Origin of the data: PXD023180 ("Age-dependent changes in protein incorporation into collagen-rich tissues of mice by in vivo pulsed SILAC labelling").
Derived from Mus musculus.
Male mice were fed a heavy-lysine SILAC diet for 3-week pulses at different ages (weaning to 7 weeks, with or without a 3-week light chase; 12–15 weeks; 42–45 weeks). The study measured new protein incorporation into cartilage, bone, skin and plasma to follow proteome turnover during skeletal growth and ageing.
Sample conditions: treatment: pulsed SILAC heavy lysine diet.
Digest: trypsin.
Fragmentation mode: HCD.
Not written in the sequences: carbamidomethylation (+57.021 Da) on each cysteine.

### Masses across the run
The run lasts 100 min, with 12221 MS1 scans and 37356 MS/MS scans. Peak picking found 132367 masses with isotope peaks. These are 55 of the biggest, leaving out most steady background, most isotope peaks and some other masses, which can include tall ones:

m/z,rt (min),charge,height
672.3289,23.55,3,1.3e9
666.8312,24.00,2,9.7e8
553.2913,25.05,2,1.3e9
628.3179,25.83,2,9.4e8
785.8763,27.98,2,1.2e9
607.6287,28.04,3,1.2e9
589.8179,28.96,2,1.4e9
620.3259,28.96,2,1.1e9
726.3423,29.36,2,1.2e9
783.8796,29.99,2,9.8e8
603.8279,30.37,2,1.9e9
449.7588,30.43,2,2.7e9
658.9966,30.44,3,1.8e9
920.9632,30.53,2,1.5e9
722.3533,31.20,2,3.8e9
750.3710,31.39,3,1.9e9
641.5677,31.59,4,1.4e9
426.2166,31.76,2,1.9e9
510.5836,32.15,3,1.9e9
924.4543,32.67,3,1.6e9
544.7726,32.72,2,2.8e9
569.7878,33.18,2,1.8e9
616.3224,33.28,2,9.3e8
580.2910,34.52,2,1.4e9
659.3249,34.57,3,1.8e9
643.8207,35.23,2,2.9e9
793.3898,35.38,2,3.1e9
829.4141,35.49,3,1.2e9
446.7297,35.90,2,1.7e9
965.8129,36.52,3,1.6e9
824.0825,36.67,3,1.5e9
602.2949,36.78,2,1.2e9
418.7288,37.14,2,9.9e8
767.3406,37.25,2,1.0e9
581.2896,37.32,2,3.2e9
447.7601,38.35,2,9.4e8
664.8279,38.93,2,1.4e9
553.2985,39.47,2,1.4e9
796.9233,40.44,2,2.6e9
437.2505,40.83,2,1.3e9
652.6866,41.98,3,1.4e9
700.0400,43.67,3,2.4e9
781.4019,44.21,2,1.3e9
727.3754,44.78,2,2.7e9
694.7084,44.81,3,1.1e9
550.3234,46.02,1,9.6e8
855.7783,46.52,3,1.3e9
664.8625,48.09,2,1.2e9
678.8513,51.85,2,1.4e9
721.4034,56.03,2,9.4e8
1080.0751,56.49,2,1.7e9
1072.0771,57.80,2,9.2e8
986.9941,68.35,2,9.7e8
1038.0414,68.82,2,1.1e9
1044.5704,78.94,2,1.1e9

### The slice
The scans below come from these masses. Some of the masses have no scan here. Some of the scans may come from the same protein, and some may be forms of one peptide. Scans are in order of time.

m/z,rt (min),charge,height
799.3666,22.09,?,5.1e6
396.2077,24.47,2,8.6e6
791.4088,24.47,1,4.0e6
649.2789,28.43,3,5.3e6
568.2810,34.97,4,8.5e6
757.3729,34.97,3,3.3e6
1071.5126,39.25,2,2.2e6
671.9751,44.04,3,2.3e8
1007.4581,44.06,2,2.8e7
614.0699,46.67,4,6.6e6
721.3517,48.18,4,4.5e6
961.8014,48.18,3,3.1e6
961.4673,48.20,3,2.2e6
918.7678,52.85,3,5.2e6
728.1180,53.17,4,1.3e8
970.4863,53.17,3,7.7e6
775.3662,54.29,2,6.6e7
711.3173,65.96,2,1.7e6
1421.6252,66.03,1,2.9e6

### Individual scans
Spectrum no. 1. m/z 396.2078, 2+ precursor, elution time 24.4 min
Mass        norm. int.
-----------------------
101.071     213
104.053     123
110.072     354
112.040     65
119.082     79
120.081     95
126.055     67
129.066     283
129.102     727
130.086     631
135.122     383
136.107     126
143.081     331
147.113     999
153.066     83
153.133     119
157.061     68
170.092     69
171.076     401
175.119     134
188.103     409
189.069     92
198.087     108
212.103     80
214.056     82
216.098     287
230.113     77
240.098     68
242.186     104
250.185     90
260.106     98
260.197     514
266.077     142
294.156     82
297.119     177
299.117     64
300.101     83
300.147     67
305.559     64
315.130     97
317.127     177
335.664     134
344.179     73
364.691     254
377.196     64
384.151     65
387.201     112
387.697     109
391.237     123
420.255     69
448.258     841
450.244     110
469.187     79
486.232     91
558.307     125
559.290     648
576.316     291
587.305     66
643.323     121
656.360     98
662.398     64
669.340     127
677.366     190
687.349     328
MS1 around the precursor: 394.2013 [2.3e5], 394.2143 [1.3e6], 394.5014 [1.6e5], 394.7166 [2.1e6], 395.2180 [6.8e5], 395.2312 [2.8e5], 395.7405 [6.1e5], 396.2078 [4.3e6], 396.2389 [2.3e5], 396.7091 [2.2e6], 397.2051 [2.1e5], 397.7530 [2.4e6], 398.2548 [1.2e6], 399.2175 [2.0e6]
Ion assignments: {"imm Q": 101.071, "imm M": 104.053, "y1-H2O": 129.102, "y1-NH3": 130.086, "y1": 147.113, "a2": 188.103, "GM internal": 189.069, "b2-H2O": 198.087, "TQ-H2O internal": 212.103, "b2": 216.098, "TQ internal": 230.113, "y2-H2O": 242.186, "y2": 260.197, "QGM internal": 317.127, "b4-NH3": 384.151, "precursor-H2O++": 387.201, "precursor-NH3++": 387.697, "y3": 391.237, "y4": 448.258, "y5-NH3": 559.290, "y5": 576.316, "y6": 677.366}
Candidate: NTQGMLK (confidence 99%)
Source protein: Myosin-4 (Myh4, Q5SX39)

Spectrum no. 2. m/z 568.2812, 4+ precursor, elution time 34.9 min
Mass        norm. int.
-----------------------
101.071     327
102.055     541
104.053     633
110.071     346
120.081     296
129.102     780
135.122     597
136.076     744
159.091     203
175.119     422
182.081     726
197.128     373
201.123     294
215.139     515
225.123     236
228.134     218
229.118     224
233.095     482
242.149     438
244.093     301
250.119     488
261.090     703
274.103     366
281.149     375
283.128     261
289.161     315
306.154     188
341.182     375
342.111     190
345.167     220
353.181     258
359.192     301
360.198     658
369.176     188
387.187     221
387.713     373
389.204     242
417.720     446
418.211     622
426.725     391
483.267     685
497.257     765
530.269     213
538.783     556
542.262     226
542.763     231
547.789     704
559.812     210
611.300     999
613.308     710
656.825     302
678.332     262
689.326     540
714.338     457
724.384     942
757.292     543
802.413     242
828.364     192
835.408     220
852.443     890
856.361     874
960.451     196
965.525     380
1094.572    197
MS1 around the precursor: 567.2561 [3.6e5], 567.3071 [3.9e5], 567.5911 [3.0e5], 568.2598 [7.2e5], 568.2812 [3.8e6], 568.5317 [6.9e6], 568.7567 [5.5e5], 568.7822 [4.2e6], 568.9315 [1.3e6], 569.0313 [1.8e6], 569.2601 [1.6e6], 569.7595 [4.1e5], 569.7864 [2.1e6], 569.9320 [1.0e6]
Ion assignments: {"imm Q": 101.071, "imm E": 102.055, "imm M": 104.053, "imm H": 110.071, "b2++": 129.102, "y1": 175.119, "DL-CO internal": 201.123, "LN internal": 228.134, "DL internal": 229.118, "ME-CO internal": 233.095, "IQ internal": 242.149, "NE internal": 244.093, "ME internal": 261.090, "y2": 289.161, "y5++": 306.154, "b6++": 345.167, "y3": 360.198, "y7-NH3++": 418.211, "y7++": 426.725, "y8++": 483.267, "y4": 497.257, "y9-H2O++": 538.783, "y9++": 547.789, "y5": 611.300, "y10++": 613.308, "b6": 689.326, "y6": 724.384, "b7": 802.413, "y7": 852.443, "y8": 965.525, "y9": 1094.572}
Candidate: KKMEGDLNEMEIQLNHANR (confidence 99%)
Source protein: Myosin-4 (Myh4, Q5SX39) (or a close relative)

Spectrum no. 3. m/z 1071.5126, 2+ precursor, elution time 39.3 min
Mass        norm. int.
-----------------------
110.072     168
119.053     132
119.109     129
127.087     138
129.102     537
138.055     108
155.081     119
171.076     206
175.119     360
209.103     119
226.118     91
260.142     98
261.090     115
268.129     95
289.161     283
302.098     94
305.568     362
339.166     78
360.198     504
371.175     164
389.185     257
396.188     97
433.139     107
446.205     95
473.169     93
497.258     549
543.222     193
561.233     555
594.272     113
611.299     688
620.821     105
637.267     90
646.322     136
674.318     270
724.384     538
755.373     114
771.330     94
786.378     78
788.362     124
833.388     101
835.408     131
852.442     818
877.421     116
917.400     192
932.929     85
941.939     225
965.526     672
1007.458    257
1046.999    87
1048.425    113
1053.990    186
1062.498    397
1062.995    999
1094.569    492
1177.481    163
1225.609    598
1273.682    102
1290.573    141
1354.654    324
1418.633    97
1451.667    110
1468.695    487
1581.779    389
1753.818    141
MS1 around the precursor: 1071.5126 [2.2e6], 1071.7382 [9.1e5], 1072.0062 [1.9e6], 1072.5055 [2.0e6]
Against scan 2, this peptide measures about 128.09 Da lighter. Shared peaks include that scan's y2, y3, y4, y5, y6, y7, y8 and y9. Shifted by that mass: that scan's b6 to 561.233 (b5 here), b7 to 674.318 (b6 here).
Ion assignments: {"imm H": 110.072, "y1": 175.119, "HA internal": 209.103, "b2": 260.142, "ME internal": 261.090, "y2": 289.161, "EGD internal": 302.098, "y3": 360.198, "b3-H2O": 371.175, "b3": 389.185, "MEGD internal": 433.139, "b4": 446.205, "y4": 497.258, "b5-H2O": 543.222, "b5": 561.233, "y5-NH3": 594.272, "y5": 611.299, "a6": 646.322, "b6": 674.318, "y6": 724.384, "b7-NH3": 771.330, "b7": 788.362, "y7-NH3": 835.408, "y7": 852.442, "y15++": 877.421, "b8": 917.400, "y16-H2O++": 932.929, "y16++": 941.939, "y8": 965.526, "y17++": 1007.458, "precursor-H2O++": 1062.498, "precursor-NH3++": 1062.995, "y9": 1094.569, "b10": 1177.481, "y10": 1225.609, "b11": 1290.573, "y11": 1354.654, "b12": 1418.633, "y12-NH3": 1451.667, "y12": 1468.695, "y13": 1581.779, "y15": 1753.818}
Candidate: KMEGDLNEMEIQLNHANR (confidence 90%)
Source protein: Myosin-4 (Myh4, Q5SX39) (or a close relative)

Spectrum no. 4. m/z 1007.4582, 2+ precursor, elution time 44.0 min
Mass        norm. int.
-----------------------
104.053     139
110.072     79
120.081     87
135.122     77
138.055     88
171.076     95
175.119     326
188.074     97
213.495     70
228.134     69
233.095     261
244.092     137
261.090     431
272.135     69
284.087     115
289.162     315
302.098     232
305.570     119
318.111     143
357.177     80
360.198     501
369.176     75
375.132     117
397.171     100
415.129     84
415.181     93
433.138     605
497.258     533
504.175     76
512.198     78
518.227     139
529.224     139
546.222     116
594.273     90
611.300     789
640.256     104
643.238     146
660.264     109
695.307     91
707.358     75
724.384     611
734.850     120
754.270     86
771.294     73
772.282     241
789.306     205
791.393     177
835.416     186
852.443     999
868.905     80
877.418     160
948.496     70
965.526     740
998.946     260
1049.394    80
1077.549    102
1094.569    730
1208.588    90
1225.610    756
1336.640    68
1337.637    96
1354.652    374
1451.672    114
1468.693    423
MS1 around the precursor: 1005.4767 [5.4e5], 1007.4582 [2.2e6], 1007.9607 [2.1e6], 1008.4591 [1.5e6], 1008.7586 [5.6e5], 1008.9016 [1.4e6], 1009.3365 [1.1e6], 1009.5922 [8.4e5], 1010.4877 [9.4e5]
Compared with scan 3, this peptide measures about 128.11 Da lighter. Recurring here: scan 3's y6, y7, y8, y9, y10, y11, y12 and y15++. Moved by the same mass: that scan's b6 to 546.222 (b5 here), b7 to 660.264 (b6 here), b8 to 789.306 (b7 here), b10 to 1049.394 (b9 here).
Ion assignments: {"imm M": 104.053, "imm H": 110.072, "y1": 175.119, "LN internal": 228.134, "a2": 233.095, "NE internal": 244.092, "b2": 261.090, "y2-NH3": 272.135, "EGD-H2O internal": 284.087, "y2": 289.162, "EGD internal": 302.098, "b3": 318.111, "LNE internal": 357.177, "y3": 360.198, "NEM internal": 375.132, "b4-H2O": 415.129, "EGDL internal": 415.181, "b4": 433.138, "y4": 497.258, "NEME internal": 504.175, "a5": 518.227, "b5": 546.222, "y5-NH3": 594.273, "y5": 611.300, "b6-NH3": 643.238, "b6": 660.264, "y6-NH3": 707.358, "y6": 724.384, "y12++": 734.850, "b7-H2O": 771.294, "b7-NH3": 772.282, "b7": 789.306, "y13++": 791.393, "y7-NH3": 835.416, "y7": 852.443, "y15-NH3++": 868.905, "y15++": 877.418, "y8-NH3": 948.496, "y8": 965.526, "precursor-NH3++": 998.946, "b9": 1049.394, "y9-NH3": 1077.549, "y9": 1094.569, "y10-NH3": 1208.588, "y10": 1225.610, "y11-H2O": 1336.640, "y11-NH3": 1337.637, "y11": 1354.652, "y12-NH3": 1451.672, "y12": 1468.693}
Candidate: MEGDLNEMEIQLNHANR (confidence 99%)
Source protein: Myosin-4 (Myh4, Q5SX39) (or a close relative)

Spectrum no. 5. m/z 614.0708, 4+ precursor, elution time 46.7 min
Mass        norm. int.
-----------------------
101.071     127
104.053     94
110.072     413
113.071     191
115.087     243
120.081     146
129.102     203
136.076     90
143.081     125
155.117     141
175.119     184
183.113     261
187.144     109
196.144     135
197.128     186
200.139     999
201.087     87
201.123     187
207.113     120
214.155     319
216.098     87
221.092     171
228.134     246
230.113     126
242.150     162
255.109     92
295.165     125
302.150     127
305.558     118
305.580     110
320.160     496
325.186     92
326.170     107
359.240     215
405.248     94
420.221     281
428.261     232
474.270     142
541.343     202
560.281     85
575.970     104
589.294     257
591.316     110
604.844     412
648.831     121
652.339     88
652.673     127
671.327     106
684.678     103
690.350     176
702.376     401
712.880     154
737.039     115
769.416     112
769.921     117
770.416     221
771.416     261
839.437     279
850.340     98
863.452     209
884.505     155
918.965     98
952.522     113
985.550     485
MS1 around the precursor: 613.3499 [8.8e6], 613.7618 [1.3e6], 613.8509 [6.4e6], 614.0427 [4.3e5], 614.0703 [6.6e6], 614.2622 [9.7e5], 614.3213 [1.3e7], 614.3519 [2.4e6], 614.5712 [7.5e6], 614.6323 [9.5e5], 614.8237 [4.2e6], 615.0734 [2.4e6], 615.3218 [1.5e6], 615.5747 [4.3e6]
Ion assignments: {"imm Q": 101.071, "imm M": 104.053, "imm H": 110.072, "y1": 175.119, "a2": 200.139, "b2": 228.134, "y3": 359.240, "y7++": 420.221, "y4": 474.270, "y15+++": 575.970, "y5": 589.294, "y10++": 591.316, "y11++": 648.831, "y17+++": 652.339, "y17+++ isotope": 652.673, "y6": 702.376, "y12++": 712.880, "y13++": 769.416, "y13++ isotope": 769.921, "y7": 839.437, "y15++": 863.452, "y16-NH3++": 918.965, "y8": 952.522}
Candidate: NLRN(+0.98)TQGMLKDTQLHLDDALR (confidence 50%); else NLRNTQ(+0.98)GMLKDTQLHLDDALR (confidence 15%); else N(+0.98)LRNTQGMLKDTQLHLDDALR (confidence 15%); else NLRNTQGMLKDTQLHLDDALR via the M+1 peak (confidence 10%)
The extra dalton could be deamidation or an isotope peak.
Source protein: Myosin-4 (Myh4, Q5SX39)

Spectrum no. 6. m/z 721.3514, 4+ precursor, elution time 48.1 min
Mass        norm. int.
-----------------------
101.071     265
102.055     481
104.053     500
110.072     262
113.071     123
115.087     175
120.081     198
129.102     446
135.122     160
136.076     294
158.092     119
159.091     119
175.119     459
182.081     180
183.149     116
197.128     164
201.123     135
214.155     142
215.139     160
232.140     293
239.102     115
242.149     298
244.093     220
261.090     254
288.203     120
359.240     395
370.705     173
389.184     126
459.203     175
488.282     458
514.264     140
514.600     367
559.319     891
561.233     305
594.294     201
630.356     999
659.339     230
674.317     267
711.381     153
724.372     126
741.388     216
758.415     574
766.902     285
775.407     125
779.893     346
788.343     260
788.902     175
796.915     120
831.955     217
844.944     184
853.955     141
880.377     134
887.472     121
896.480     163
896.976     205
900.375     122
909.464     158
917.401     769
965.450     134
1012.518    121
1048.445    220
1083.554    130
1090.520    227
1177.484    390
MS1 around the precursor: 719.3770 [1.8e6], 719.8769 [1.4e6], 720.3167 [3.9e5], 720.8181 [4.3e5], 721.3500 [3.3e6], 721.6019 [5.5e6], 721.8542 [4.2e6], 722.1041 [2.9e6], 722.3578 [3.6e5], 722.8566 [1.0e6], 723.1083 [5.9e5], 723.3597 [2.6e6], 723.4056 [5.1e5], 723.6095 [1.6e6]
Compared with scan 3, this peptide measures about 740.37 Da heavier. The peaks in common include that scan's b3, b5, b6, b8, b10 and y1.
Ion assignments: {"imm Q": 101.071, "imm E": 102.055, "imm M": 104.053, "imm H": 110.072, "y1-NH3": 158.092, "y1": 175.119, "IQ-CO internal": 214.155, "IQ internal": 242.149, "NE internal": 244.093, "ME internal": 261.090, "y2": 288.203, "y3": 359.240, "y7-H2O++": 370.705, "b3": 389.184, "b8++": 459.203, "y4": 488.282, "y5": 559.319, "b5": 561.233, "y6": 630.356, "b6": 674.317, "y13-NH3++": 724.372, "y7-NH3": 741.388, "y7": 758.415, "y14++": 796.915, "y15-NH3++": 844.944, "b8-NH3": 900.375, "y16-NH3++": 909.464, "b8": 917.401, "y9-NH3": 1012.518, "b9": 1048.445, "y10-NH3": 1083.554, "b10": 1177.484}
Candidate: KMEGDLNEMEIQLNHANR(+0.98)QAAEAIR (confidence 90%)
Source protein: Myosin-4 (Myh4, Q5SX39)

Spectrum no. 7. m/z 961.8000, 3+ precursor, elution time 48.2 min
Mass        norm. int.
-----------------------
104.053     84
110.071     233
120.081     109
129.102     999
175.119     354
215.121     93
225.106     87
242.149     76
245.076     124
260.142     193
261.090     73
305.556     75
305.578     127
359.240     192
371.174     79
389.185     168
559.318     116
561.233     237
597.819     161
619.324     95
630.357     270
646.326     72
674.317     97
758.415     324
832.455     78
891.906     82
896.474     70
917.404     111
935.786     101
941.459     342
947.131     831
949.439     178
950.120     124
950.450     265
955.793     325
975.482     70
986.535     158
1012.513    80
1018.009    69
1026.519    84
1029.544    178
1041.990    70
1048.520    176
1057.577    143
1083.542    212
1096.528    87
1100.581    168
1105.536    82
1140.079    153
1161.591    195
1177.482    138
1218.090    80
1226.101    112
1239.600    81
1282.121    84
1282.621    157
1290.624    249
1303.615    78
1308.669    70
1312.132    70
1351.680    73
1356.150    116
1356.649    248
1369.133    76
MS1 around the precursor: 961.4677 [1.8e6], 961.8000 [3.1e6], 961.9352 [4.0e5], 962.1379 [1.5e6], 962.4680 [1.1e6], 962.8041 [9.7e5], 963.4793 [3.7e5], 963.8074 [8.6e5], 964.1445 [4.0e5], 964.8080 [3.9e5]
Ion assignments: {"imm M": 104.053, "imm H": 110.071, "y1": 175.119, "IQ internal": 242.149, "b2": 260.142, "ME internal": 261.090, "y3": 359.240, "b3-H2O": 371.174, "b3": 389.185, "y5": 559.318, "b5": 561.233, "y11++": 619.324, "y6": 630.357, "a6": 646.326, "b6": 674.317, "y7": 758.415, "b15++": 891.906, "b8": 917.404, "precursor-NH3+++": 955.793, "y9-NH3": 1012.513, "y9": 1029.544, "y19-NH3++": 1096.528, "y10": 1100.581, "y20++": 1161.591, "b10": 1177.482, "y23-NH3++": 1303.615, "y23++": 1312.132, "y12": 1351.680, "y24-NH3++": 1369.133}
Candidate: KMEGDLNEMEIQLNHAN(+0.98)RQAAEAIR via the M+1 peak (confidence 70%); else KMEGDLNEMEIQLNHANRQ(+0.98)AAEAIR via the M+1 peak (confidence 15%)
Source protein: Myosin-4 (Myh4, Q5SX39)

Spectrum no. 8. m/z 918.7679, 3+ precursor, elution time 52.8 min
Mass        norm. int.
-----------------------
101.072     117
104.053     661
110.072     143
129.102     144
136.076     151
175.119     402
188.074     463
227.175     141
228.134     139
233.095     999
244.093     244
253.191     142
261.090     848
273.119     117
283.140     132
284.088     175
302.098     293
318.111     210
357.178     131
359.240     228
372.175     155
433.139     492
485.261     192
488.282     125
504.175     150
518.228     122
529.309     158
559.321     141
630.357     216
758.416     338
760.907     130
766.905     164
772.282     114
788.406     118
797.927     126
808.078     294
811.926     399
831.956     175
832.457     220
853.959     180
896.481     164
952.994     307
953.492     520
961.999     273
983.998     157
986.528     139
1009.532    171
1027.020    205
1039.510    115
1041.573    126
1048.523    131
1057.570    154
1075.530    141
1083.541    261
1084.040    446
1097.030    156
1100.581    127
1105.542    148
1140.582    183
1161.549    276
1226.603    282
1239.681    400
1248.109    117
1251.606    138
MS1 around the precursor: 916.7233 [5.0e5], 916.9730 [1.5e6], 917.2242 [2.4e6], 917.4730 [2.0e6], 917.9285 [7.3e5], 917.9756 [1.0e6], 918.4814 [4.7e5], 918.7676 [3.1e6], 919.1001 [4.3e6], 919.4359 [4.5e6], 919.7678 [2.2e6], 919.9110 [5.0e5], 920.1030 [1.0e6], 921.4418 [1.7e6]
Ion assignments: {"imm Q": 101.072, "imm M": 104.053, "imm H": 110.072, "y1": 175.119, "a2": 233.095, "b2": 261.090, "EGD-H2O internal": 284.088, "EGD internal": 302.098, "b3": 318.111, "LNE internal": 357.178, "y3": 359.240, "b4": 433.139, "y4": 488.282, "NEME internal": 504.175, "y5": 559.321, "y6": 630.357, "y7": 758.416, "b7-NH3": 772.282, "y14-NH3++": 788.406, "y18-NH3++": 1039.510, "y10": 1100.581}
Candidate: MEGDLNEMEIQLNHANR(+0.98)QAAEAIR (confidence 35%)
Source protein: Myosin-4 (Myh4, Q5SX39), if the peptide is right

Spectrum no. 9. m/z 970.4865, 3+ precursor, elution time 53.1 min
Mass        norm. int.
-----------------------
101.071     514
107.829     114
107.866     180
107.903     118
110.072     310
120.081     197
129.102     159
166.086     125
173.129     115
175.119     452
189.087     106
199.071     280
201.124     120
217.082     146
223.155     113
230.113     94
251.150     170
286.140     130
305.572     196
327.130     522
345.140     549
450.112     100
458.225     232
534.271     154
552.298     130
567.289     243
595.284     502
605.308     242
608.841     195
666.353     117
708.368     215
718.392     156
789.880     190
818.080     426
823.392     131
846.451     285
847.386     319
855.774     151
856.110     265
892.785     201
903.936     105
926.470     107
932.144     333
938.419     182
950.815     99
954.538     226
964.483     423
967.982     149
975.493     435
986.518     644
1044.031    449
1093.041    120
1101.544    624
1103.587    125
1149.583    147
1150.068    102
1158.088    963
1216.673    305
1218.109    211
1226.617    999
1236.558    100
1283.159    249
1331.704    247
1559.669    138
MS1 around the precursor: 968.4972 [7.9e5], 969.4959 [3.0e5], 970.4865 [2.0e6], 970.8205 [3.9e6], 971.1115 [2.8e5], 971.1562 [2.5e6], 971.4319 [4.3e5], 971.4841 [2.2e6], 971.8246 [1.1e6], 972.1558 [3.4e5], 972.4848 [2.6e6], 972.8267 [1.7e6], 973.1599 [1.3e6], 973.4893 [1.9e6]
Ion assignments: {"imm Q": 101.071, "imm H": 110.072, "y1": 175.119, "a2": 189.087, "b2-H2O": 199.071, "b2": 217.082, "LH-CO internal": 223.155, "TQ internal": 230.113, "LH internal": 251.150, "b3-H2O": 327.130, "b3": 345.140, "b4": 458.225, "y4": 534.271, "y9++": 552.298, "a5": 567.289, "b5": 595.284, "y5": 605.308, "y10++": 608.841, "y11++": 666.353, "b6": 708.368, "y6": 718.392, "b14++": 789.880, "b7": 823.392, "y7": 846.451, "b15++": 847.386, "y22+++": 855.774, "y22+++ isotope": 856.110, "b16++": 903.936, "y24+++": 932.144, "b8": 938.419, "precursor-H2O+++": 964.483, "b17++": 967.982, "y8": 975.493, "y17++": 986.518, "y18++": 1044.031, "y19-NH3++": 1093.041, "y19++": 1101.544, "y9": 1103.587, "y20-NH3++": 1149.583, "y20++": 1158.088, "y10": 1216.673, "y21-NH3++": 1218.109, "y21++": 1226.617, "y22++": 1283.159, "y11": 1331.704}
Candidate: DTQLHLDDALRGQDDLKEQLAMVER (confidence 99%)
Source protein: Myosin-4 (Myh4, Q5SX39)

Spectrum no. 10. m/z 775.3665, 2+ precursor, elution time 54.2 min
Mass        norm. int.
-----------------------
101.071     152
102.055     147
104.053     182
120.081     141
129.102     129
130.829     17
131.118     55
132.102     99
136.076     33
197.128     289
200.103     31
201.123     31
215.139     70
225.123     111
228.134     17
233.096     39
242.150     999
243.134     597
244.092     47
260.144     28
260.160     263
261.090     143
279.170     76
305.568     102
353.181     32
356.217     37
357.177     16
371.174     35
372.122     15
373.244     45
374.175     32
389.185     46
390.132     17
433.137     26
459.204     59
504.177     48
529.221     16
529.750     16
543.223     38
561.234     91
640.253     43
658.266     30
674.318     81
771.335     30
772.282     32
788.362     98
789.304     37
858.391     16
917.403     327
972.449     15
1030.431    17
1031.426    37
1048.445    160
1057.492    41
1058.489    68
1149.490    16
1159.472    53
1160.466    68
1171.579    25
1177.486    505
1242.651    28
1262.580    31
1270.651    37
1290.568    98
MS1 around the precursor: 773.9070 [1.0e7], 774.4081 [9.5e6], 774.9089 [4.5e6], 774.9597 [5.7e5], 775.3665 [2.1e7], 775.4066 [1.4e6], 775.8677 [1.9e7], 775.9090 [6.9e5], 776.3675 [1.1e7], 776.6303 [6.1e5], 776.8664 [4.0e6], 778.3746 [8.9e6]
Compared with scan 3, the neutral mass is about 592.29 Da lighter. The peaks in common include that scan's b2, b3, b5, b6, b7, b8, b10 and b11. Moved by the same mass: scan 3's y8 to 373.244 (y3 here).
Ion assignments: {"imm Q": 101.071, "imm E": 102.055, "imm M": 104.053, "y1": 132.102, "LN internal": 228.134, "ME-CO internal": 233.096, "y2-H2O": 242.150, "y2-NH3": 243.134, "NE internal": 244.092, "b2": 260.144, "y2": 260.160, "ME internal": 261.090, "y3-NH3": 356.217, "LNE internal": 357.177, "b3-H2O": 371.174, "EME-H2O internal": 372.122, "y3": 373.244, "MEI internal": 374.175, "b3": 389.185, "EME internal": 390.132, "MEGD internal": 433.137, "b8++": 459.204, "NEME internal": 504.177, "b5-H2O": 543.223, "b5": 561.234, "b6": 674.318, "b7-NH3": 771.335, "b7": 788.362, "b8": 917.403, "b9-H2O": 1030.431, "b9-NH3": 1031.426, "b9": 1048.445, "a10": 1149.490, "b10-H2O": 1159.472, "b10-NH3": 1160.466, "b10": 1177.486, "a11": 1262.580, "b11": 1290.568}
Candidate: KMEGDLNEMEIQL (confidence 99%)
Source protein: Myosin-4 (Myh4, Q5SX39) (or a close relative)

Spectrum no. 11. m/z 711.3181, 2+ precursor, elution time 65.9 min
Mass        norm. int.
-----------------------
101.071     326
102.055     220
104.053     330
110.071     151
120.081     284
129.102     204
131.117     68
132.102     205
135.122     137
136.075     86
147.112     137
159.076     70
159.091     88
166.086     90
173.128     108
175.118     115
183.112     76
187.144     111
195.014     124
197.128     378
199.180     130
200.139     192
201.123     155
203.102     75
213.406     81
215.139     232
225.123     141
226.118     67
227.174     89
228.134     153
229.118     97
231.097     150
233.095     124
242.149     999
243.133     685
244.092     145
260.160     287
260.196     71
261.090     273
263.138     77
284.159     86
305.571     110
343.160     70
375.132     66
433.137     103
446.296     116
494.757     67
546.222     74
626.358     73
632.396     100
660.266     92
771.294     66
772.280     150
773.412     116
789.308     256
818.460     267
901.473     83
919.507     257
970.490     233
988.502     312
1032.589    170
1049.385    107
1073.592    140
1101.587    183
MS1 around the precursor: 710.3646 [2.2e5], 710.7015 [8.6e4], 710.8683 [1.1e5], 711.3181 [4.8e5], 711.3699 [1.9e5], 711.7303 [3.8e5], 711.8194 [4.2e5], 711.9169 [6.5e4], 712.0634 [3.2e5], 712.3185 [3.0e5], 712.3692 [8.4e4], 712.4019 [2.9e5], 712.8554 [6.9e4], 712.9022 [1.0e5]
Against scan 10, the neutral mass is about 128.10 Da lighter. The peaks in common include scan 10's y1 and y2. Moved by the same mass: that scan's b3 to 261.090 (b2 here), b5 to 433.137 (b4 here), b6 to 546.222 (b5 here), b7 to 660.266 (b6 here), b8 to 789.308 (b7 here).
Ion assignments: {"imm Q": 101.071, "imm E": 102.055, "imm M": 104.053, "y1": 132.102, "a2": 233.095, "y2-H2O": 242.149, "y2-NH3": 243.133, "y2": 260.160, "b2": 261.090, "DLN internal": 343.160, "NEM internal": 375.132, "b4": 433.137, "b5": 546.222, "b6": 660.266, "b7-H2O": 771.294, "b7-NH3": 772.280, "b7": 789.308, "b9": 1049.385}
Candidate: MEGDLNEMEIQL (confidence 99%)
Source protein: Myosin-4 (Myh4, Q5SX39) (or a close relative)

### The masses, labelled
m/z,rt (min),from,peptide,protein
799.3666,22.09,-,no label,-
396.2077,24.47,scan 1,NTQGMLK,Myh4
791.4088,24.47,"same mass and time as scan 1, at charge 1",NTQGMLK,Myh4
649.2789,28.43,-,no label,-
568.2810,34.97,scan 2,KKMEGDLNEMEIQLNHANR,Myh4 (or a close relative)
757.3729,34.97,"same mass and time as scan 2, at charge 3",KKMEGDLNEMEIQLNHANR,Myh4 (or a close relative)
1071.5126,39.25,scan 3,KMEGDLNEMEIQLNHANR,Myh4 (or a close relative)
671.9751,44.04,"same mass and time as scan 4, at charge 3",MEGDLNEMEIQLNHANR,Myh4 (or a close relative)
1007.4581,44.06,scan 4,MEGDLNEMEIQLNHANR,Myh4 (or a close relative)
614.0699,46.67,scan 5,NLRN(+0.98)TQGMLKDTQLHLDDALR (uncertain),Myh4
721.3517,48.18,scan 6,KMEGDLNEMEIQLNHANR(+0.98)QAAEAIR,Myh4
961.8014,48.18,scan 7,KMEGDLNEMEIQLNHAN(+0.98)RQAAEAIR via the M+1 peak (uncertain),Myh4
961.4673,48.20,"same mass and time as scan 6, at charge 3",KMEGDLNEMEIQLNHANR(+0.98)QAAEAIR,Myh4
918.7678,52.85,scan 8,MEGDLNEMEIQLNHANR(+0.98)QAAEAIR (only a guess),"Myh4, if the peptide is right"
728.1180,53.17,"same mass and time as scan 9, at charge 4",DTQLHLDDALRGQDDLKEQLAMVER,Myh4
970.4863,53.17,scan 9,DTQLHLDDALRGQDDLKEQLAMVER,Myh4
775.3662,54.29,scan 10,KMEGDLNEMEIQL,Myh4 (or a close relative)
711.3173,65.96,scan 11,MEGDLNEMEIQL,Myh4 (or a close relative)
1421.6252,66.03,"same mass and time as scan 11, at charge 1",MEGDLNEMEIQL,Myh4 (or a close relative)

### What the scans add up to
- Scans 1, 2, 3, 4, 5, 6, 7, 9, 10 and 11: 9 peptides of Myosin-4 (Myh4, Q5SX39). These scans cover residues 1620-1680 of its 1939 residues. 5 of the peptides could also come from a close relative. Scan 8 may belong here too.